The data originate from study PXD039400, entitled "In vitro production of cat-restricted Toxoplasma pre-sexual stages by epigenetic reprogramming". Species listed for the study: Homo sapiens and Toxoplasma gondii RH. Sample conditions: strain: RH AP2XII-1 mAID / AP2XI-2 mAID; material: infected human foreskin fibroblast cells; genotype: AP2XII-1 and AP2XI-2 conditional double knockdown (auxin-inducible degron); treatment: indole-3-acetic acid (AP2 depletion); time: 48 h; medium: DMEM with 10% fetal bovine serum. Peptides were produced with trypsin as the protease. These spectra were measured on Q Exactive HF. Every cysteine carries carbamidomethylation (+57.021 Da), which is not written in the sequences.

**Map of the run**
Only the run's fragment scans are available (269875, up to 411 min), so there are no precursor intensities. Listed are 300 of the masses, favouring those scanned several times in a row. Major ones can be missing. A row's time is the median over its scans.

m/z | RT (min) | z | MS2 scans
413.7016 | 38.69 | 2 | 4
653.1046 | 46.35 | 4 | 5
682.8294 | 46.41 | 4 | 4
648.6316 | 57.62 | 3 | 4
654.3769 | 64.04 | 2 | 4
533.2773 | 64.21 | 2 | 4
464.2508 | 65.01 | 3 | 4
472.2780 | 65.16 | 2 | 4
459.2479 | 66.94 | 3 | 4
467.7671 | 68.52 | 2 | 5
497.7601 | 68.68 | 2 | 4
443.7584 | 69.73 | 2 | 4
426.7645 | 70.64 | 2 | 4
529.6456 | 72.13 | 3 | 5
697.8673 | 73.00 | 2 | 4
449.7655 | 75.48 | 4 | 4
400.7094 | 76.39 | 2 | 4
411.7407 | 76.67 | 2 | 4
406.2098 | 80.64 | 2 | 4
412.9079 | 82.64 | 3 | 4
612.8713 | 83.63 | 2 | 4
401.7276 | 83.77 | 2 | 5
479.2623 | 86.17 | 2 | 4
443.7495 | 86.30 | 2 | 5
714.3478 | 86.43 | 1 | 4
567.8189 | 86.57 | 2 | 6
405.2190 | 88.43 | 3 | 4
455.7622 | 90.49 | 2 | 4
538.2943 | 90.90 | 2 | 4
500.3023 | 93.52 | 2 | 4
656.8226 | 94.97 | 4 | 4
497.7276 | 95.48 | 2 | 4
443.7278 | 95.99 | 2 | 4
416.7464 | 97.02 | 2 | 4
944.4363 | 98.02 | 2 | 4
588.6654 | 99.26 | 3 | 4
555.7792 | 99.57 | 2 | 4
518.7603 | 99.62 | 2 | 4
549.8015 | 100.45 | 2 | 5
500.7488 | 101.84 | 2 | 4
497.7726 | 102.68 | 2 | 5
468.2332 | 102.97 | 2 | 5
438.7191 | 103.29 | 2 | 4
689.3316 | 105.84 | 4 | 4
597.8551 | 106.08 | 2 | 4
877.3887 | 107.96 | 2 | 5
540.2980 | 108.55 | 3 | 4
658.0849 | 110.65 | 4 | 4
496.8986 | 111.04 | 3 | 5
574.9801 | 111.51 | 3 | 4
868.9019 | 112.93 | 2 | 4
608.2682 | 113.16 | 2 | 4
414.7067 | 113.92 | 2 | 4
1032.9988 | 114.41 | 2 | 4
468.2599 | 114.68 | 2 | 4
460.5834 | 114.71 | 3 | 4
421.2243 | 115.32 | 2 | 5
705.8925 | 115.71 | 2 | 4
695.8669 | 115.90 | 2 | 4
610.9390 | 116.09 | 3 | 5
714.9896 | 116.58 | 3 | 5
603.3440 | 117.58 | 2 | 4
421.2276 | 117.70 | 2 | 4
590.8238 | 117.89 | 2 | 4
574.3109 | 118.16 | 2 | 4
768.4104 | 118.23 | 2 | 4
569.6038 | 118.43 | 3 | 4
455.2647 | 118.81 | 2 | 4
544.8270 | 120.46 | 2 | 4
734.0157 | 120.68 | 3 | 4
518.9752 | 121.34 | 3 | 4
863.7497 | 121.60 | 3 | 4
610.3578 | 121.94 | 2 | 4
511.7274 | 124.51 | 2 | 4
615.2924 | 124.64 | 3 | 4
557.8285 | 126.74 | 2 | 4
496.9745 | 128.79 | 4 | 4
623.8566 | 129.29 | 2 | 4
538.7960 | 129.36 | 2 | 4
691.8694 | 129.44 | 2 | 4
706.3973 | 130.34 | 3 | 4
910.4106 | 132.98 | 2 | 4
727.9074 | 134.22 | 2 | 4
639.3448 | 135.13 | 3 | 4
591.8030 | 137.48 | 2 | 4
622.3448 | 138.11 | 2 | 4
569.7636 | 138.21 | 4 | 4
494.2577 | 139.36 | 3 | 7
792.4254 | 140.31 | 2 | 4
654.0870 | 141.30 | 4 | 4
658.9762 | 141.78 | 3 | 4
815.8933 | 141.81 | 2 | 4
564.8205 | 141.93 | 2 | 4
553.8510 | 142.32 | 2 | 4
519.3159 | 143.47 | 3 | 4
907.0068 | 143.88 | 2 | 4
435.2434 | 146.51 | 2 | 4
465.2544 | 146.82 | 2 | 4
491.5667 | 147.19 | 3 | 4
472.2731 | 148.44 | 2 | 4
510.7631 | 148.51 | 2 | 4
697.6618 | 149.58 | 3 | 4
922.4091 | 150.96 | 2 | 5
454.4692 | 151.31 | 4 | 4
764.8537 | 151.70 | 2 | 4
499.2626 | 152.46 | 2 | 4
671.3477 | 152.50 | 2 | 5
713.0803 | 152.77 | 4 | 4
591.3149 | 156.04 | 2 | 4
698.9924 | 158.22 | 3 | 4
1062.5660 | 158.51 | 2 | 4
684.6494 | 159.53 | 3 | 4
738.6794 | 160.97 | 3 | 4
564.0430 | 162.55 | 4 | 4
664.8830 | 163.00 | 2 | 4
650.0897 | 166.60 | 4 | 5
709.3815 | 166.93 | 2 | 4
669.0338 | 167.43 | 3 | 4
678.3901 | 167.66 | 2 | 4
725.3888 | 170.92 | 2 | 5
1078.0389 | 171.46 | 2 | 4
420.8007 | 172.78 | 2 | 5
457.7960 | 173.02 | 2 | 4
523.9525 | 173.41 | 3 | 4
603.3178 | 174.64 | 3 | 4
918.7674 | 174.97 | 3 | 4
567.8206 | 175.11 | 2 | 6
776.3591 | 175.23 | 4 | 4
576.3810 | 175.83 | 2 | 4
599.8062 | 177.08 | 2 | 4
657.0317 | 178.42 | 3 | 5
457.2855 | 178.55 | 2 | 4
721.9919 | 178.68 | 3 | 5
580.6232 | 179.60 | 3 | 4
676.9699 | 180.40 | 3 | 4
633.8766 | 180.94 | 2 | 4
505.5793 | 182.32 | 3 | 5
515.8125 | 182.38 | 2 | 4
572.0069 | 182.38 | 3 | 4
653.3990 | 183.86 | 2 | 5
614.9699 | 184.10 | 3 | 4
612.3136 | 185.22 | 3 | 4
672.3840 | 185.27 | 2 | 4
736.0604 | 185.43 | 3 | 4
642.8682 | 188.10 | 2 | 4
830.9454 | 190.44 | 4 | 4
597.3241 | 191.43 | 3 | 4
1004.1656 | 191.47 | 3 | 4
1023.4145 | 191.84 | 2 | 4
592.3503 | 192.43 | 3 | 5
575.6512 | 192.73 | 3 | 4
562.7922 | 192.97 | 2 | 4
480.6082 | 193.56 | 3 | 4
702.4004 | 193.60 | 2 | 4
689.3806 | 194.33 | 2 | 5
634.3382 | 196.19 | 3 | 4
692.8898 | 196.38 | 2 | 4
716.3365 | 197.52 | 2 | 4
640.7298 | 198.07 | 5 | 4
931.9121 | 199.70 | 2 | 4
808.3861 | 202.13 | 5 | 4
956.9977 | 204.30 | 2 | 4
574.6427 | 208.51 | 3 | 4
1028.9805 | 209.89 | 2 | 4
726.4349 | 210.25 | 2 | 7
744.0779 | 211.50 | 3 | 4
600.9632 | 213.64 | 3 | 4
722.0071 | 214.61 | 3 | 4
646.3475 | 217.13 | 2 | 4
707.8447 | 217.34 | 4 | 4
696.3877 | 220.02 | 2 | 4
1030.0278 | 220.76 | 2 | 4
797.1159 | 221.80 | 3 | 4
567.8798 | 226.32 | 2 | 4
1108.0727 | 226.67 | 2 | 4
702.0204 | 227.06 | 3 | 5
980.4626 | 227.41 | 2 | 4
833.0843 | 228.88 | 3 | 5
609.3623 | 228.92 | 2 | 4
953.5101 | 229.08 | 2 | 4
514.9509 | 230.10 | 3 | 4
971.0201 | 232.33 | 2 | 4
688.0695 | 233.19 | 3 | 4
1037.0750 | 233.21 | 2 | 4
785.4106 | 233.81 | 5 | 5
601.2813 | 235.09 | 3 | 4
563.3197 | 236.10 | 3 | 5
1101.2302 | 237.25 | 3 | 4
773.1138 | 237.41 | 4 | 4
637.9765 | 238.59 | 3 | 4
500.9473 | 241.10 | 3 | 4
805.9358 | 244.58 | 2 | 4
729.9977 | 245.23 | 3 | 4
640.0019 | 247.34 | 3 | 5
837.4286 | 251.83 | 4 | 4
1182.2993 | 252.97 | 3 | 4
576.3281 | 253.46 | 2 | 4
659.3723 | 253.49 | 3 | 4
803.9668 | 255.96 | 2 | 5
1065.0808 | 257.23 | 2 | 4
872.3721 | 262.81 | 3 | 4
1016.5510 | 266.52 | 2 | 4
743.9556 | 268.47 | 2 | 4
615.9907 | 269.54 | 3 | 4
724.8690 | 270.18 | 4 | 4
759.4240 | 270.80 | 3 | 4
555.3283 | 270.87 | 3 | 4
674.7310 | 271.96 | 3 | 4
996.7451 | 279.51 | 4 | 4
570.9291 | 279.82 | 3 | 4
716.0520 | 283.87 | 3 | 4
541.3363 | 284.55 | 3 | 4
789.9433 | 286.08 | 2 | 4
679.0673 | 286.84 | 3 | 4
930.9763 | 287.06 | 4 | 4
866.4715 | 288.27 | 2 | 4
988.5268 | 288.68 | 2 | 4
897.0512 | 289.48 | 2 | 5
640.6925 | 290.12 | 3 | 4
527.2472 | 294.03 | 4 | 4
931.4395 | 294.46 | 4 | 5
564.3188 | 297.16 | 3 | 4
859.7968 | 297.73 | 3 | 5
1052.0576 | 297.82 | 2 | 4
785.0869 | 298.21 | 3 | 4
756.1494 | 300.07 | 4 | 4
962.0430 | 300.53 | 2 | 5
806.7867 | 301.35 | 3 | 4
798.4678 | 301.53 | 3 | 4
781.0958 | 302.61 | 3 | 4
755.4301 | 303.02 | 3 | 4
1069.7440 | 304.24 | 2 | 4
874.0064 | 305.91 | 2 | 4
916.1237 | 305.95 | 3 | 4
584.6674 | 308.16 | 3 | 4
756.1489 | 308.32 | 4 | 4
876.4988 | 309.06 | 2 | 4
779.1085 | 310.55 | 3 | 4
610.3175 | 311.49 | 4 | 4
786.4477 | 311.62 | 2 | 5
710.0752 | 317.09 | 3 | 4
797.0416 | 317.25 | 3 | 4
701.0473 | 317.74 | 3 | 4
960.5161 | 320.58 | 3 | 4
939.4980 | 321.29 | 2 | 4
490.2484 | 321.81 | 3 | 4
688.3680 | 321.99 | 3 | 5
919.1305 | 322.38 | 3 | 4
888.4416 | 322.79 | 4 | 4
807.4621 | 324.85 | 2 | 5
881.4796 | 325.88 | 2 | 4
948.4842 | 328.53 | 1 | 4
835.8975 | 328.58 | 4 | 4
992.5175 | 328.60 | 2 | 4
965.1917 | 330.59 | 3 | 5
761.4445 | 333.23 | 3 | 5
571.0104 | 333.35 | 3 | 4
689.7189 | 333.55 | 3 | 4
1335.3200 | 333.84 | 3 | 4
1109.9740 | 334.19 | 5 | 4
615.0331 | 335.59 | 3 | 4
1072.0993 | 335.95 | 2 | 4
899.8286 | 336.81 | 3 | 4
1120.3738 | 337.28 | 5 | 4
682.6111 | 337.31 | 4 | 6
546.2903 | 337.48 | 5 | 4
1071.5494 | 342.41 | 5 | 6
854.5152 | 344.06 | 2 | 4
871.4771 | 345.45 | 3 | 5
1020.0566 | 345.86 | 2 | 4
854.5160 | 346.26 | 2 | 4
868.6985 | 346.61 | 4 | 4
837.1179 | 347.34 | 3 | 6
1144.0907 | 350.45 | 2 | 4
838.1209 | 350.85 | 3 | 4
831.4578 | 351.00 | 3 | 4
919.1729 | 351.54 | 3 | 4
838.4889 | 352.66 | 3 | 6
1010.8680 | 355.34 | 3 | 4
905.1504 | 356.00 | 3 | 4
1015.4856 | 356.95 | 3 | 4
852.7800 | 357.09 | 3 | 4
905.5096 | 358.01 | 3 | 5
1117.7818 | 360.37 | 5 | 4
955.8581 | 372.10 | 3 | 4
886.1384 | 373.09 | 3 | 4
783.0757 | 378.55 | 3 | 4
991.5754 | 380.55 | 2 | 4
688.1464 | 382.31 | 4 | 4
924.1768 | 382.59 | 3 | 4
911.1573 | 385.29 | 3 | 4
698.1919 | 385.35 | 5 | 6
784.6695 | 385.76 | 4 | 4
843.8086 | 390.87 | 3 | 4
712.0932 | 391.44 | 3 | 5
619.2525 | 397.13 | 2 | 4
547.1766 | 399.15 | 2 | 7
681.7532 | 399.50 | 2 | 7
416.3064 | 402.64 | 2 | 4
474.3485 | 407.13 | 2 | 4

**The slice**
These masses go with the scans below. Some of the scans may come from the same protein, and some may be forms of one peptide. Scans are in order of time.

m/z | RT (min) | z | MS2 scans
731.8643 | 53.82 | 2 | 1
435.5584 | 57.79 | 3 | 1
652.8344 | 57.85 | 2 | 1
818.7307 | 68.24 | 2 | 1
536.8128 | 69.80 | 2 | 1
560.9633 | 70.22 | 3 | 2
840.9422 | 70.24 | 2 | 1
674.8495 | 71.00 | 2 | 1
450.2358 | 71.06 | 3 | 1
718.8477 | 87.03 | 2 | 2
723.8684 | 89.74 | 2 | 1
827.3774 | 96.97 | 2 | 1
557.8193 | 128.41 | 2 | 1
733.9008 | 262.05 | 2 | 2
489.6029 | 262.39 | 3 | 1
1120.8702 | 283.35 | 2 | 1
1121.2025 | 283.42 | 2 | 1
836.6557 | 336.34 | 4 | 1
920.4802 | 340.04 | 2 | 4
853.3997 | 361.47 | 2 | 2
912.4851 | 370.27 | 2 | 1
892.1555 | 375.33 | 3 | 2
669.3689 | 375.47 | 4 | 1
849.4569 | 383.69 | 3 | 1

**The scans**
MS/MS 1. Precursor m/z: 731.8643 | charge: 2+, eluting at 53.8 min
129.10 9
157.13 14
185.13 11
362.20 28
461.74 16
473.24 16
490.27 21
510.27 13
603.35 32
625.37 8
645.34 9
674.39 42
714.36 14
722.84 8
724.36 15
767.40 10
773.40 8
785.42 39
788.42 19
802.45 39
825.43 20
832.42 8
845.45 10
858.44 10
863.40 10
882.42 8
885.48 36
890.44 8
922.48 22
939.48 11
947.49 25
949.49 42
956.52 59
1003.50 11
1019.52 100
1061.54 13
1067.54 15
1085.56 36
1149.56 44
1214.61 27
Ions assigned:
362.20: y3
490.27: y4
603.35: y5
674.39: y6
802.45: y7
949.49: y8
1149.56: y10
185.13: b2
129.10: y1-18
473.24: y4-17
785.42: y7-17
885.48: y8-64
956.52: y9-64
1003.50: y9-17
1085.56: y10-64
1214.61: y11-64
157.13: a2
Leading candidate: ALEEAM[+15.9949]QALQSQK, 0.99
Source protein: Apicoplast-associated thioredoxin family protein Atrx1 (TGRH88_051360, A0A7J6JXA8, Toxoplasma gondii)

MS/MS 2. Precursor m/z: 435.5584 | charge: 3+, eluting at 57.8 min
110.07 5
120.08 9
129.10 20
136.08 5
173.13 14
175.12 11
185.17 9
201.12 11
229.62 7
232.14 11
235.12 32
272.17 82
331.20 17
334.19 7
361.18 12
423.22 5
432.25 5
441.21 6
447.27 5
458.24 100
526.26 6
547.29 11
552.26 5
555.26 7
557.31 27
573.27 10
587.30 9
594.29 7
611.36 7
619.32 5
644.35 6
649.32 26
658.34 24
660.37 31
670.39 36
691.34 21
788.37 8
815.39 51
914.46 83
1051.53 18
Ions assigned:
175.12: y1
232.14: y2
361.18: y3
458.24: y4
229.62: y4^2
573.27: y5
815.39: y7
914.46: y8
1051.53: y9
526.26: y9^2
441.21: y4-17
129.10: a2
235.12: internal-PH
334.19: internal-VPH
447.27: internal-PHVL
691.34: internal-PHVLED
110.07: H immonium
Leading candidate: GVPHVLEDPEGR, 0.98
Source protein: Apicoplast-associated thioredoxin family protein Atrx1 (TGRH88_051360, A0A7J6JXA8, Toxoplasma gondii)

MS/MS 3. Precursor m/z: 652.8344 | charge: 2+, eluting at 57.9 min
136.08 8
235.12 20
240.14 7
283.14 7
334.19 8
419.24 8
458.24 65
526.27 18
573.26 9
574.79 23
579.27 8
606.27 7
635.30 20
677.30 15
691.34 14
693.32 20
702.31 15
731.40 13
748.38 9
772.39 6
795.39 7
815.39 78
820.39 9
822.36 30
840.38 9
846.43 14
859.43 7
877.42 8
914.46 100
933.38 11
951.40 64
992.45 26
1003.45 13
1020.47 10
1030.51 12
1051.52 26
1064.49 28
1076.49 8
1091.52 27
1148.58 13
The same neutral mass as scan 2, at another charge and at about the same time. Shared peaks include that scan's y4, y5, y7, y8, y9 and y9^2.
Ions assigned:
458.24: y4
573.26: y5
702.31: y6
815.39: y7
914.46: y8
1051.52: y9
526.27: y9^2
1148.58: y10
574.79: y10^2
235.12: internal-PH
334.19: internal-VPH
691.34: internal-PHVLED
Leading candidate: GVPHVLEDPEGR, 0.99
Source protein: Apicoplast-associated thioredoxin family protein Atrx1 (TGRH88_051360, A0A7J6JXA8, Toxoplasma gondii)

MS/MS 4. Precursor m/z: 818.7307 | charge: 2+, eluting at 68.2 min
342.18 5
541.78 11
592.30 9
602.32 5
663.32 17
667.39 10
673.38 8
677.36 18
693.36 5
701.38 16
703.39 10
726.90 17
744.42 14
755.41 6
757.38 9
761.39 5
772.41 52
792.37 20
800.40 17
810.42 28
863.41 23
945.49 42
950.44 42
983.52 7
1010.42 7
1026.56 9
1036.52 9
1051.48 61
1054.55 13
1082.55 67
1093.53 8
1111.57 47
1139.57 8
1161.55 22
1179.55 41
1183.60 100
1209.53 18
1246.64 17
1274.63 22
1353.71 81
Ions assigned: -
Leading candidate: unknown
Part of the spectrum fits: RQPYGVAPNAGYQTSAESWGTGR (3+), giving y6 663.32, b7 772.41, y7 792.37, y9 950.44, y10 1051.48, b10 1054.55, b11 1111.57, b12 1274.63

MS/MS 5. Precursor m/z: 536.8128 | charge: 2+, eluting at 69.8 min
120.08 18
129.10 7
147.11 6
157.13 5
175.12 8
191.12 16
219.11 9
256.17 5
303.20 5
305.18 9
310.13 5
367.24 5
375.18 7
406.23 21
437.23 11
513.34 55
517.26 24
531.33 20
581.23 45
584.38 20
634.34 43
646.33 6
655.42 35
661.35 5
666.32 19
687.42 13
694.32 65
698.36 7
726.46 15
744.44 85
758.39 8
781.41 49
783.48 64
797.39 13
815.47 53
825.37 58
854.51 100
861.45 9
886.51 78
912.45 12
Ions assigned:
147.11: y1
303.20: y3
513.34: y5
584.38: y6
655.42: y7
726.46: y8
783.48: y9
854.51: y10
219.11: b2
129.10: y1-18
191.12: a2
367.24: internal-PLGV
120.08: F immonium
Leading candidate: AFAGAAAPLGVK, 0.99
Source protein: Uncharacterized protein (BN1205_074190, B9PKR3, Toxoplasma gondii)

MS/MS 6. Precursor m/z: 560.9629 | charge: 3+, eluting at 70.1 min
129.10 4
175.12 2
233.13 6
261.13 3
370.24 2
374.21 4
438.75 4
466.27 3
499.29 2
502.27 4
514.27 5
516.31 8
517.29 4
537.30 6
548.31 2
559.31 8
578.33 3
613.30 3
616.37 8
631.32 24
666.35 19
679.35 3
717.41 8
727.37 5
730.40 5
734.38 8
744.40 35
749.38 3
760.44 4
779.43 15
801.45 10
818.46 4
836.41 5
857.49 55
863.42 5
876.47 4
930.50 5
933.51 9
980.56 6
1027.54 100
Ions assigned:
517.29: y4
616.37: y5
717.41: y6
818.46: y7
734.38: b6
863.42: b7
129.10: y1-18
499.29: y4-18
801.45: y7-17
374.21: b3-17
Leading candidate: KVYLDDETTVEQLK, 0.90
Source protein: Uncharacterized protein (BN1205_074190, B9PKR3, Toxoplasma gondii)
Likely interfering peptide: ADGPLEAYGVK (2+), giving y4 466.27, y5 537.30, y6 666.35, y7 779.43, y9 933.51

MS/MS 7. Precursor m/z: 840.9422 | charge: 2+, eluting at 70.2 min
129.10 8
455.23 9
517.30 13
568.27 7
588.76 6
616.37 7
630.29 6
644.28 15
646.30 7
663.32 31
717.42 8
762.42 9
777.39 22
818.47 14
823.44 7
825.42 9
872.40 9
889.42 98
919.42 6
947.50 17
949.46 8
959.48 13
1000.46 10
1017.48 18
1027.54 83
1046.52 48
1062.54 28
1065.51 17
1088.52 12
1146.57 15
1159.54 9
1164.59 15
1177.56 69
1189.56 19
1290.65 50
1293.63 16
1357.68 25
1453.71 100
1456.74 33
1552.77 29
The same neutral mass as scan 6, at another charge and at about the same time. The peaks in common include that scan's y4, y5, y6 and y7.
Ions assigned:
517.30: y4
616.37: y5
717.42: y6
818.47: y7
947.50: y8
1062.54: y9
1177.56: y10
1290.65: y11
1453.71: y12
1552.77: y13
1065.51: b9
1164.59: b10
1293.63: b11
129.10: y1-18
1159.54: y10-18
1146.57: b10-18
Leading candidate: KVYLDDETTVEQLK, 0.99
Source protein: Uncharacterized protein (BN1205_074190, B9PKR3, Toxoplasma gondii)

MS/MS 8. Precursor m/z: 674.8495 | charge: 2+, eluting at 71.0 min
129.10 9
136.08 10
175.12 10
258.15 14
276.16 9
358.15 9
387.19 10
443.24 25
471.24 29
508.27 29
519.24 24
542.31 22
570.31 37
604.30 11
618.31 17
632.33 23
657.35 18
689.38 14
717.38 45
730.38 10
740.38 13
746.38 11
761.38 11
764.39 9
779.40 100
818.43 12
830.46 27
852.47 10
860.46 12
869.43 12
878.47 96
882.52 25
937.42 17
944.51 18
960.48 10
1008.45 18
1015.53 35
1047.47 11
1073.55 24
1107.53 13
Ions assigned:
276.16: y2
519.24: y4
632.33: y5
779.40: y6
878.47: y7
1015.53: y8
508.27: y8^2
618.31: y10^2
471.24: b4
570.31: b5
717.38: b6
830.46: b7
944.51: b8
1073.55: b9
129.10: y1-18
258.15: y2-18
387.19: y3-18
761.38: y6-18
860.46: y7-18
443.24: a4
542.31: a5
689.38: a6
358.15: internal-GYH
136.08: Y immonium
Leading candidate: LGYHVFINEEK, 0.99
Source protein: Uncharacterized protein (BN1205_074190, B9PKR3, Toxoplasma gondii)

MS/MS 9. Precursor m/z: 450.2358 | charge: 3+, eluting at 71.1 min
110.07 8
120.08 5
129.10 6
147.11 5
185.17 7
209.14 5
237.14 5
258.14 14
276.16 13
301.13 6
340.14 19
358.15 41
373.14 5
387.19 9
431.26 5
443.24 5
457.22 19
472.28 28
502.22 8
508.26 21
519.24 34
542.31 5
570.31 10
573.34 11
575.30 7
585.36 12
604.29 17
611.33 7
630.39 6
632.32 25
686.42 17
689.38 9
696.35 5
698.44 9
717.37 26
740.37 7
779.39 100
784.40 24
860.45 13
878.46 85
Same neutral mass as scan 8, in a different charge state and at about the same time. Recurring here: scan 8's b5, b6, y2, y4, y5, y6, y7 and y8^2.
Ions assigned:
147.11: y1
276.16: y2
519.24: y4
632.32: y5
779.39: y6
878.46: y7
508.26: y8^2
570.31: b5
717.37: b6
129.10: y1-18
258.14: y2-18
387.19: y3-18
502.22: y4-17
860.45: y7-18
542.31: a5
689.38: a6
209.14: internal-HV-28
237.14: internal-HV
301.13: internal-YH
358.15: internal-GYH
373.14: internal-NEE
457.22: internal-GYHV
110.07: H immonium
120.08: F immonium
Leading candidate: LGYHVFINEEK, 0.99
Source protein: Uncharacterized protein (BN1205_074190, B9PKR3, Toxoplasma gondii)

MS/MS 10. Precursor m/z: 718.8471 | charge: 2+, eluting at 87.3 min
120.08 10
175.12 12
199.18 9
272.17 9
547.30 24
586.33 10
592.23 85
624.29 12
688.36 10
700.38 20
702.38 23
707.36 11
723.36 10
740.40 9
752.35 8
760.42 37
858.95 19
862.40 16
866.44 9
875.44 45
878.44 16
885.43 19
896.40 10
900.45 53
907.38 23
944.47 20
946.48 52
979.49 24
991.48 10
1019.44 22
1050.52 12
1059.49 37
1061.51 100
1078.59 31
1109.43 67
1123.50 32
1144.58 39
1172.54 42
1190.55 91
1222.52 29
Ions assigned:
175.12: y1
547.30: y5
760.42: y7
875.44: y8
946.48: y9
1061.51: y10
1190.55: y11
1172.54: y11-18
120.08: F immonium
Leading candidate: VFEDADNVAMAVR, 0.99
Source protein: Uncharacterized protein (BN1205_074190, B9PKR3, Toxoplasma gondii)
Likely interfering peptide: VLISDSLDPCCR (2+), giving y4 592.23, y7 907.38, y9 1109.43, y10 1222.52

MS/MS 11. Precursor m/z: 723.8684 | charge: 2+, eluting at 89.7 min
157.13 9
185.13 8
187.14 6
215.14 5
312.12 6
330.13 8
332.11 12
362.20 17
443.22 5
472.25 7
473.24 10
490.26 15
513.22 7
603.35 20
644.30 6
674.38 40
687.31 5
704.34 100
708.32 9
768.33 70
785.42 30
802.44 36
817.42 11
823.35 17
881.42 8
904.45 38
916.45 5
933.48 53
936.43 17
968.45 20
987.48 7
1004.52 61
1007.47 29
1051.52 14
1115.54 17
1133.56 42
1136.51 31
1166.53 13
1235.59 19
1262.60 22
Relative to scan 1, the neutral mass is about 15.99 Da lighter. Recurring here: that scan's b2, y3, y4, y5, y6 and y7. Shifted by that mass: scan 1's y8 to 933.48, y10 to 1133.56.
Ions assigned:
362.20: y3
490.26: y4
603.35: y5
674.38: y6
802.44: y7
933.48: y8
1004.52: y9
1133.56: y10
1262.60: y11
185.13: b2
443.22: b4
472.25: y4-18
473.24: y4-17
785.42: y7-17
916.45: y8-17
157.13: a2
312.12: internal-EEA-18
330.13: internal-EEA
Leading candidate: ALEEAMQALQSQK, 0.99
Source protein: Apicoplast-associated thioredoxin family protein Atrx1 (TGRH88_051360, A0A7J6JXA8, Toxoplasma gondii)
Likely interfering peptide: SEDFSLPAYM[+15.9949]DR (2+), giving b3 332.11, y6 768.33, y7 881.42, y8 968.45

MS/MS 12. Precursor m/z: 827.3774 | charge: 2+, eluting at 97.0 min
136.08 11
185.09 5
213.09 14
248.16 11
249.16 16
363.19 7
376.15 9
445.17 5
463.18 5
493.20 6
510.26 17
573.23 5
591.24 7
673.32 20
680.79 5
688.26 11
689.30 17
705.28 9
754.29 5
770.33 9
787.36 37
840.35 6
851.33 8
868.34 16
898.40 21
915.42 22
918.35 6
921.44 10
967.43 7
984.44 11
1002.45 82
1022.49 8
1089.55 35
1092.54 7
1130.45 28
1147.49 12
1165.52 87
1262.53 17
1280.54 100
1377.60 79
Ions assigned:
248.16: y2
363.19: y3
510.26: y4
673.32: y5
787.36: y6
915.42: y7
1002.45: y8
1165.52: y9
1280.54: y10
1377.60: y11
689.30: y11^2
770.33: y6-17
898.40: y7-17
984.44: y8-18
1262.53: y10-18
680.79: y11-17^2
249.16: a2
185.09: internal-PD-28
213.09: internal-PD
376.15: internal-YPD
463.18: internal-PDYS
493.20: internal-YSQN
705.28: internal-PDYSQN
136.08: Y immonium
Leading candidate: LYPDYSQNYFDTK, 0.99
Source protein: Uncharacterized protein (BN1205_074190, B9PKR3, Toxoplasma gondii)

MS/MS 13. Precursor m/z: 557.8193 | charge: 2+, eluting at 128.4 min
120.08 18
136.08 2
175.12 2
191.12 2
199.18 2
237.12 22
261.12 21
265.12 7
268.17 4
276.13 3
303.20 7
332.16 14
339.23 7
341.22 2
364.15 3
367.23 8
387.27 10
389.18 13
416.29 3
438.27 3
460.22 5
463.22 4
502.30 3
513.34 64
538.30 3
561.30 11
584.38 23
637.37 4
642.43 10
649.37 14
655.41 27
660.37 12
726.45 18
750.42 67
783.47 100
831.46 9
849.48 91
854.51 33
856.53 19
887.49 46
Compared with scan 5, the neutral mass is about 42.01 Da heavier. Shared peaks include scan 5's y3, y5, y6, y7, y8, y9 and y10. Moved by the same mass: scan 5's b2 to 261.12.
Ions assigned:
303.20: y3
416.29: y4
513.34: y5
584.38: y6
655.41: y7
726.45: y8
783.47: y9
854.51: y10
261.12: b2
332.16: b3
389.18: b4
460.22: b5
268.17: internal-PLG
276.13: internal-FAG
367.23: internal-PLGV
120.08: F immonium
Leading candidate: [+42.0106]-AFAGAAAPLGVK, 0.99
Source protein: Uncharacterized protein (BN1205_074190, B9PKR3, Toxoplasma gondii)

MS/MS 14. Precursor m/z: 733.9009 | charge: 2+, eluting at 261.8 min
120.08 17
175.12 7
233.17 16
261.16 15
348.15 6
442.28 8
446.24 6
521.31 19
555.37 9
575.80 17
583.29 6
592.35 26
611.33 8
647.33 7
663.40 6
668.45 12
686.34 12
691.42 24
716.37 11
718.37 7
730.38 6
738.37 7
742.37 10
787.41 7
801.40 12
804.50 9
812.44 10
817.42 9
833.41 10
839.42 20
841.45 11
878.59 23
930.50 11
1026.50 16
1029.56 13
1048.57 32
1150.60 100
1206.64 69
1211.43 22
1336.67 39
Ions assigned:
521.31: y4
592.35: y5
691.42: y6
804.50: y7
1048.57: y9
261.16: b2
1206.64: b11
1336.67: y12-17
233.17: a2
446.24: internal-AFIN
120.08: F immonium
Leading candidate: IFSADEIVAFINK, 0.99
Source protein: Apicoplast-associated thioredoxin family protein Atrx1 (TGRH88_051360, A0A7J6JXA8, Toxoplasma gondii)

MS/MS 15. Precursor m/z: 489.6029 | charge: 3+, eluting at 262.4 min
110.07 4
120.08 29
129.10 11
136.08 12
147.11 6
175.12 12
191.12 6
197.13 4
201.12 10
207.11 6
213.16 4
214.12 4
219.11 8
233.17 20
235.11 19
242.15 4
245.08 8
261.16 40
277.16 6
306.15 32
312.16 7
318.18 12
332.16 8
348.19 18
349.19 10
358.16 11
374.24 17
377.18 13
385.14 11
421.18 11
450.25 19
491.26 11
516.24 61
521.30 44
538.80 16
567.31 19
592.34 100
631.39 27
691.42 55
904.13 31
The same neutral mass as scan 14, in a different charge state. Shared peaks include scan 14's b2, y4, y5 and y6.
Ions assigned:
147.11: y1
374.24: y3
521.30: y4
592.34: y5
691.42: y6
261.16: b2
348.19: b3
129.10: y1-18
233.17: a2
191.12: internal-AF-28
207.11: internal-FS-28
213.16: internal-IV
219.11: internal-AF
235.11: internal-FS
245.08: internal-DE
306.15: internal-FSA
318.18: internal-VAF
358.16: internal-DEI
120.08: F immonium
Leading candidate: IFSADEIVAFINK, 0.99
Source protein: Apicoplast-associated thioredoxin family protein Atrx1 (TGRH88_051360, A0A7J6JXA8, Toxoplasma gondii)

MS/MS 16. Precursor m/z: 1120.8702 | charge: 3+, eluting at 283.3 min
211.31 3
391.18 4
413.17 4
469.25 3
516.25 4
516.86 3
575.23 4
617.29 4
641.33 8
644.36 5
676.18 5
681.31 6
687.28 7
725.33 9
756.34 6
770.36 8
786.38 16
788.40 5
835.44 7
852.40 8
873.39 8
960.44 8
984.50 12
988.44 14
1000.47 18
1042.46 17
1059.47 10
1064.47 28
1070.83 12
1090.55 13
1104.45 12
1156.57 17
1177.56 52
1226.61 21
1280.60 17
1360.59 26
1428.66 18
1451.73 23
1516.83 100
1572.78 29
Ions assigned:
391.18: y3
641.33: y5
770.36: y6
1064.47: y8
1177.56: y9
687.28: b6
786.38: b7
873.39: b8
988.44: b9
1360.59: b13
1428.66: b26^2
1000.47: y8-64
413.17: internal-ADEP
Leading candidate: DKDVNDVSDSVEGIADEPALILFM[+15.9949]EHLDEK at M+1, 0.90
Source protein: Apicoplast-associated thioredoxin family protein Atrx1 (TGRH88_051360, A0A7J6JXA8, Toxoplasma gondii)

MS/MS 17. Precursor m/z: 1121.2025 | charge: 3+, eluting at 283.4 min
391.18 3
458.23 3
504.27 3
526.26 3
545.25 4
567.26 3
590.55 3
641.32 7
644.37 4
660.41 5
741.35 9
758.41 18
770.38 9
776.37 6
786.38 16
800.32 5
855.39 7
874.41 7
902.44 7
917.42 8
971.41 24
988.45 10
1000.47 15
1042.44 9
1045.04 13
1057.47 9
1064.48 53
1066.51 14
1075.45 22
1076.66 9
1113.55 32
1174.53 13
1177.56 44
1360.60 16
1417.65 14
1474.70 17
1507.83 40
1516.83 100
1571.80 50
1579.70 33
Ions assigned:
391.18: y3
504.27: y4
641.32: y5
770.38: y6
917.42: y7
1064.48: y8
1177.56: y9
1571.80: y13
458.23: b4
786.38: b7
1075.45: b10
1174.53: b11
1360.60: b13
1507.83: y13-64
855.39: b8-18
971.41: b9-17
1057.47: b10-18
Leading candidate: DKDVNDVSDSVEGIADEPALILFM[+15.9949]EHLDEK at M+2, 0.90
Source protein: Apicoplast-associated thioredoxin family protein Atrx1 (TGRH88_051360, A0A7J6JXA8, Toxoplasma gondii)

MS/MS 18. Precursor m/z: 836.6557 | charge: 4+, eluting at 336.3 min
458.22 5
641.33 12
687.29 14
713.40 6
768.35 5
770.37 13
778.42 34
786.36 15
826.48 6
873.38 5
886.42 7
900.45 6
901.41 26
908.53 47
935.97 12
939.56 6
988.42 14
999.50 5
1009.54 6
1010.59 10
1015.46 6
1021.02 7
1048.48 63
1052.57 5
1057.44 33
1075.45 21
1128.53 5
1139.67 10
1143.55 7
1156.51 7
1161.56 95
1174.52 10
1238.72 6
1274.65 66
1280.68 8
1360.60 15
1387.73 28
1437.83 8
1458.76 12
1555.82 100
Ions assigned:
641.33: y5
770.37: y6
901.41: y7
1048.48: y8
1161.56: y9
1274.65: y10
1387.73: y11
1458.76: y12
1555.82: y13
778.42: y13^2
900.45: y15^2
935.97: y16^2
1021.02: y18^2
458.22: b4
687.29: b6
786.36: b7
988.42: b9
1075.45: b10
1174.52: b11
1360.60: b13
1143.55: y9-18
768.35: b7-18
1057.44: b10-18
1156.51: b11-18
Leading candidate: DKDVNDVSDSVEGIADEPALILFMEHLDEK, 0.99
Source protein: Apicoplast-associated thioredoxin family protein Atrx1 (TGRH88_051360, A0A7J6JXA8, Toxoplasma gondii)

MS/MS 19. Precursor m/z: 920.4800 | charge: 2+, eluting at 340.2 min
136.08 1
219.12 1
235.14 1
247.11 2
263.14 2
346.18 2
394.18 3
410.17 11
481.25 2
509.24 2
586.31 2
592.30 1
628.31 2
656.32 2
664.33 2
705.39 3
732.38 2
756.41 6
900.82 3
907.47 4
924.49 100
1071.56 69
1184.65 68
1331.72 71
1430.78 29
Ions assigned:
586.31: y4
756.41: y6
924.49: y8
1071.56: y9
1184.65: y10
1331.72: y11
1430.78: y12
263.14: b2
410.17: b3
509.24: b4
656.32: b5
907.47: y8-17
346.18: b3-64
705.39: b6-64
235.14: a2
481.25: a4
628.31: a5
219.12: internal-VM[+15.9949]-28
247.11: internal-VM[+15.9949]
394.18: internal-M[+15.9949]VF
136.08: Y immonium
Leading candidate: YVM[+15.9949]VFLFPAGIFYTR, 0.99
Source protein: Uncharacterized protein (BN1205_074190, B9PKR3, Toxoplasma gondii)

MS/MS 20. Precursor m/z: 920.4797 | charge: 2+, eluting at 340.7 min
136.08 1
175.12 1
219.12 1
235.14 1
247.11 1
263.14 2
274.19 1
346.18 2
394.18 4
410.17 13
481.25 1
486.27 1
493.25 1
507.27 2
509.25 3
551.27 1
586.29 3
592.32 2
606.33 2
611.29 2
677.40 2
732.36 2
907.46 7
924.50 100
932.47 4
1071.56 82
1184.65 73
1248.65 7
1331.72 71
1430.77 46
The same precursor as scan 19. The peaks in common include that scan's b3, b4, y4, y8, y9, y10, y11 and y12.
Ions assigned:
175.12: y1
586.29: y4
924.50: y8
1071.56: y9
1184.65: y10
1331.72: y11
1430.77: y12
263.14: b2
410.17: b3
509.25: b4
907.46: y8-17
346.18: b3-64
235.14: a2
481.25: a4
219.12: internal-VM[+15.9949]-28
247.11: internal-VM[+15.9949]
394.18: internal-M[+15.9949]VF
486.27: internal-PAGIF
493.25: internal-VM[+15.9949]VF
507.27: internal-M[+15.9949]VFL
136.08: Y immonium
Leading candidate: YVM[+15.9949]VFLFPAGIFYTR, 0.99
Source protein: Uncharacterized protein (BN1205_074190, B9PKR3, Toxoplasma gondii)

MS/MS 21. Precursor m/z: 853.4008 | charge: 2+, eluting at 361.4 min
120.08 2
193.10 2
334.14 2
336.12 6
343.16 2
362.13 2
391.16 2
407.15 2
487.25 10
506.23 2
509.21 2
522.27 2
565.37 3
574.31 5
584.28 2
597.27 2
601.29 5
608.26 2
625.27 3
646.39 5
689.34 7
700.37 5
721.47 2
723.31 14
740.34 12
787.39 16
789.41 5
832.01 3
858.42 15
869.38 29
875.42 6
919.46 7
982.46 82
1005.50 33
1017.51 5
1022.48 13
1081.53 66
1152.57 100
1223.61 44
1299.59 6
Ions assigned:
522.27: y4
740.34: y5
869.38: y6
982.46: y7
1081.53: y8
1152.57: y9
1223.61: y10
336.12: b3
625.27: b6
723.31: y5-17
193.10: a2
597.27: a6
334.14: internal-DFA
120.08: F immonium
Leading candidate: GYDFAAVLEW[+31.9898]FAER, 0.90
Source protein: EH domain-containing protein 1 (EHD1, Q9H4M9, Homo sapiens) (or a close relative)

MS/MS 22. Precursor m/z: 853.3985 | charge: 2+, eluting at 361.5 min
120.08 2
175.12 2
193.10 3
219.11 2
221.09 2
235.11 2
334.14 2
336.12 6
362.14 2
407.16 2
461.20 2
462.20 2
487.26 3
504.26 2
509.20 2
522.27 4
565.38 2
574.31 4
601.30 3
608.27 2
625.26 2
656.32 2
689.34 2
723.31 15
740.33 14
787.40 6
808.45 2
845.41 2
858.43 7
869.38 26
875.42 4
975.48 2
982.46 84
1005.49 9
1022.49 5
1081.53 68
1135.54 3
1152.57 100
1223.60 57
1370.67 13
Same precursor as scan 21 and at about the same time. Shared peaks include scan 21's b6, y4, y5, y6, y7, y8, y9 and y10.
Ions assigned:
175.12: y1
522.27: y4
740.33: y5
869.38: y6
982.46: y7
1081.53: y8
1152.57: y9
1223.60: y10
1370.67: y11
221.09: b2
336.12: b3
625.26: b6
504.26: y4-18
723.31: y5-17
1135.54: y9-17
193.10: a2
219.11: internal-FA
334.14: internal-DFA
461.20: internal-LEW[+31.9898]
608.27: internal-LEW[+31.9898]F
120.08: F immonium
Leading candidate: GYDFAAVLEW[+31.9898]FAER, 0.90
Source protein: EH domain-containing protein 1 (EHD1, Q9H4M9, Homo sapiens) (or a close relative)

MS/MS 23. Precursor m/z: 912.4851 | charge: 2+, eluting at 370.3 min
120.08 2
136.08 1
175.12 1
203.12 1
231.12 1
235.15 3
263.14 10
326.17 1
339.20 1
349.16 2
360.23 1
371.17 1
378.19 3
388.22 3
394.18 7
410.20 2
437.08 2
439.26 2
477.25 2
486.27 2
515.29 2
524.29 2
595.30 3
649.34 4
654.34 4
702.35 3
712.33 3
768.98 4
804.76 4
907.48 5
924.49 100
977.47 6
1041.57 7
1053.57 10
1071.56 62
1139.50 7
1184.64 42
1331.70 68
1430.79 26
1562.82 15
Against scan 20, this peptide measures about 15.99 Da lighter. Shared peaks include scan 20's b2, y1, y8, y9, y10, y11 and y12. Shifted by that mass: that scan's b3 to 394.18.
Ions assigned:
175.12: y1
924.49: y8
1071.56: y9
1184.64: y10
1331.70: y11
1430.79: y12
263.14: b2
394.18: b3
907.48: y8-17
235.15: a2
203.12: internal-VM-28
231.12: internal-VM
339.20: internal-PAGI
378.19: internal-MVF
477.25: internal-VMVF
486.27: internal-PAGIF
120.08: F immonium
136.08: Y immonium
Leading candidate: YVMVFLFPAGIFYTR, 0.99
Source protein: Uncharacterized protein (BN1205_074190, B9PKR3, Toxoplasma gondii)

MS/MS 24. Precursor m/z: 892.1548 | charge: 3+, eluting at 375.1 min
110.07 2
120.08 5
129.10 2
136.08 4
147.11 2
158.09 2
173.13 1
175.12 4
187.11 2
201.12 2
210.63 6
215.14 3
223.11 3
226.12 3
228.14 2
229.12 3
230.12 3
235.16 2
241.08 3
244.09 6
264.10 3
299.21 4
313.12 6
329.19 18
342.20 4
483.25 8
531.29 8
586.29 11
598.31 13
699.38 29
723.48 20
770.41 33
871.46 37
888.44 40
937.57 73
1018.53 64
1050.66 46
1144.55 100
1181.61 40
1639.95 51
Ions assigned:
175.12: y1
329.19: y3
586.29: y5
699.38: y6
770.41: y7
871.46: y8
1018.53: y9
1181.61: y10
723.48: b7
937.57: b9
1050.66: b10
158.09: y1-17
201.12: internal-DL-28
229.12: internal-DL
244.09: internal-DQ
342.20: internal-DLL
120.08: F immonium
136.08: Y immonium
Leading candidate: KGPILTIVDLLDQSYFTALQEPGR, 0.90
Source protein: Apicoplast-associated thioredoxin family protein Atrx1 (TGRH88_051360, A0A7J6JXA8, Toxoplasma gondii)

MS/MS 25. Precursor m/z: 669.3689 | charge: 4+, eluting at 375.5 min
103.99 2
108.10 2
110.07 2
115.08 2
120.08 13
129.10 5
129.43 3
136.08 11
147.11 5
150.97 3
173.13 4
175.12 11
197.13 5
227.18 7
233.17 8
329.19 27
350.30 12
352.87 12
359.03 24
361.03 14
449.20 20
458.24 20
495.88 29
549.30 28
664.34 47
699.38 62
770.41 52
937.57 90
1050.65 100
The same neutral mass as scan 24, at another charge and at about the same time. Recurring here: scan 24's b9, b10, y1, y3, y6 and y7.
Ions assigned:
175.12: y1
329.19: y3
458.24: y4
699.38: y6
770.41: y7
937.57: b9
1050.65: b10
120.08: F immonium
136.08: Y immonium
Leading candidate: KGPILTIVDLLDQSYFTALQEPGR, 0.90
Source protein: Apicoplast-associated thioredoxin family protein Atrx1 (TGRH88_051360, A0A7J6JXA8, Toxoplasma gondii)

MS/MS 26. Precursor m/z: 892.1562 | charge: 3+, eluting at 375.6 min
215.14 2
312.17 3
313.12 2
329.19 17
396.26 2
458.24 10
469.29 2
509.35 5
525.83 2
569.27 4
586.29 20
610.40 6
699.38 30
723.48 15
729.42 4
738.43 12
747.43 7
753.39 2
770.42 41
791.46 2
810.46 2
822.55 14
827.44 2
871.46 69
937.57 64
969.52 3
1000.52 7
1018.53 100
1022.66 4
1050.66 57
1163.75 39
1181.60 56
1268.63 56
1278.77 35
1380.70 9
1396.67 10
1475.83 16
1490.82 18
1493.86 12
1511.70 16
Same neutral mass as scan 25, at another charge and at about the same time. The peaks in common include scan 25's b9, b10, y3, y4, y6 and y7.
Ions assigned:
329.19: y3
458.24: y4
586.29: y5
699.38: y6
770.42: y7
871.46: y8
1018.53: y9
1181.60: y10
1268.63: y11
1511.70: y13
396.26: b4
509.35: b5
610.40: b6
723.48: b7
822.55: b8
937.57: b9
469.29: b9^2
1050.66: b10
525.83: b10^2
1163.75: b11
1278.77: b12
1493.86: b14
747.43: b14^2
312.17: y3-17
569.27: y5-17
753.39: y7-17
1000.52: y9-18
738.43: b14-18^2
1022.66: a10
215.14: internal-LT
Leading candidate: KGPILTIVDLLDQSYFTALQEPGR, 0.99
Source protein: Apicoplast-associated thioredoxin family protein Atrx1 (TGRH88_051360, A0A7J6JXA8, Toxoplasma gondii)

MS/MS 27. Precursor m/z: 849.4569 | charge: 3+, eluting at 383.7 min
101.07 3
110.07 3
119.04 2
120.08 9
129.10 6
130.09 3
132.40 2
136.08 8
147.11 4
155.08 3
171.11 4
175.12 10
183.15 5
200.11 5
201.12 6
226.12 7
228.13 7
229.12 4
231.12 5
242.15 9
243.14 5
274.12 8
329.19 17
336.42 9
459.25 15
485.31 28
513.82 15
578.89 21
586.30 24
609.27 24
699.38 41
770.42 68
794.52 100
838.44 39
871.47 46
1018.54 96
Against scan 24, the neutral mass is about 128.09 Da lighter. Shared peaks include scan 24's y1, y3, y5, y6, y7, y8 and y9.
Ions assigned:
175.12: y1
329.19: y3
586.30: y5
699.38: y6
770.42: y7
871.47: y8
1018.54: y9
155.08: b2
201.12: internal-DL-28
229.12: internal-DL
242.15: internal-LQ
101.07: Q immonium
120.08: F immonium
136.08: Y immonium
Leading candidate: GPILTIVDLLDQSYFTALQEPGR, 0.90
Source protein: Apicoplast-associated thioredoxin family protein Atrx1 (TGRH88_051360, A0A7J6JXA8, Toxoplasma gondii)

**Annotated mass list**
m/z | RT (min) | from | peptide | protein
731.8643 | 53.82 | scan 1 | ALEEAM[+15.9949]QALQSQK | Apicoplast-associated thioredoxin family protein Atrx1 (A0A7J6JXA8)
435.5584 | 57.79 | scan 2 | GVPHVLEDPEGR | Apicoplast-associated thioredoxin family protein Atrx1 (A0A7J6JXA8)
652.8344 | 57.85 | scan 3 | GVPHVLEDPEGR | Apicoplast-associated thioredoxin family protein Atrx1 (A0A7J6JXA8)
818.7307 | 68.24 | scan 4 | not assigned | -
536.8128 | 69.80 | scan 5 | AFAGAAAPLGVK | Uncharacterized protein (B9PKR3)
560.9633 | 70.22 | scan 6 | KVYLDDETTVEQLK | Uncharacterized protein (B9PKR3)
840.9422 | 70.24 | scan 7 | KVYLDDETTVEQLK | Uncharacterized protein (B9PKR3)
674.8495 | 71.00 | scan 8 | LGYHVFINEEK | Uncharacterized protein (B9PKR3)
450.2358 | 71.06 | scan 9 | LGYHVFINEEK | Uncharacterized protein (B9PKR3)
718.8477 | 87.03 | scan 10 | VFEDADNVAMAVR | Uncharacterized protein (B9PKR3)
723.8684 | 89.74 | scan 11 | ALEEAMQALQSQK | Apicoplast-associated thioredoxin family protein Atrx1 (A0A7J6JXA8)
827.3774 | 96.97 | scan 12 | LYPDYSQNYFDTK | Uncharacterized protein (B9PKR3)
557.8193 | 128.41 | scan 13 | [+42.0106]-AFAGAAAPLGVK | Uncharacterized protein (B9PKR3)
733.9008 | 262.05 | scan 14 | IFSADEIVAFINK | Apicoplast-associated thioredoxin family protein Atrx1 (A0A7J6JXA8)
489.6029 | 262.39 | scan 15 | IFSADEIVAFINK | Apicoplast-associated thioredoxin family protein Atrx1 (A0A7J6JXA8)
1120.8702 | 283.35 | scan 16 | DKDVNDVSDSVEGIADEPALILFM[+15.9949]EHLDEK at M+1 | Apicoplast-associated thioredoxin family protein Atrx1 (A0A7J6JXA8)
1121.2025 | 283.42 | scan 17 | DKDVNDVSDSVEGIADEPALILFM[+15.9949]EHLDEK at M+2 | Apicoplast-associated thioredoxin family protein Atrx1 (A0A7J6JXA8)
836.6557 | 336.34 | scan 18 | DKDVNDVSDSVEGIADEPALILFMEHLDEK | Apicoplast-associated thioredoxin family protein Atrx1 (A0A7J6JXA8)
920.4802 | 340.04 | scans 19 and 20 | YVM[+15.9949]VFLFPAGIFYTR | Uncharacterized protein (B9PKR3)
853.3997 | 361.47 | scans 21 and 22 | GYDFAAVLEW[+31.9898]FAER | EHD1 (or a close relative)
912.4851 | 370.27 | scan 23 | YVMVFLFPAGIFYTR | Uncharacterized protein (B9PKR3)
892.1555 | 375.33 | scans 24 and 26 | KGPILTIVDLLDQSYFTALQEPGR | Apicoplast-associated thioredoxin family protein Atrx1 (A0A7J6JXA8)
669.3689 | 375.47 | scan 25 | KGPILTIVDLLDQSYFTALQEPGR | Apicoplast-associated thioredoxin family protein Atrx1 (A0A7J6JXA8)
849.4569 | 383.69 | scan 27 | GPILTIVDLLDQSYFTALQEPGR | Apicoplast-associated thioredoxin family protein Atrx1 (A0A7J6JXA8)

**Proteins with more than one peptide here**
- Scans 1, 2, 3, 11, 14, 15, 16, 17, 18, 24, 25, 26 and 27: 6 peptides of Apicoplast-associated thioredoxin family protein Atrx1 (TGRH88_051360, A0A7J6JXA8, Toxoplasma gondii). These scans cover residues 633-644, 650-679, 687-699 and 739-775 of its 790 residues.
- Scans 5, 6, 7, 8, 9, 10, 12, 13, 19, 20 and 23: 6 peptides of Uncharacterized protein (BN1205_074190, B9PKR3, Toxoplasma gondii). These scans cover residues 2-13, 45-59, 66-89, 95-108 and 129-141 of its 157 residues.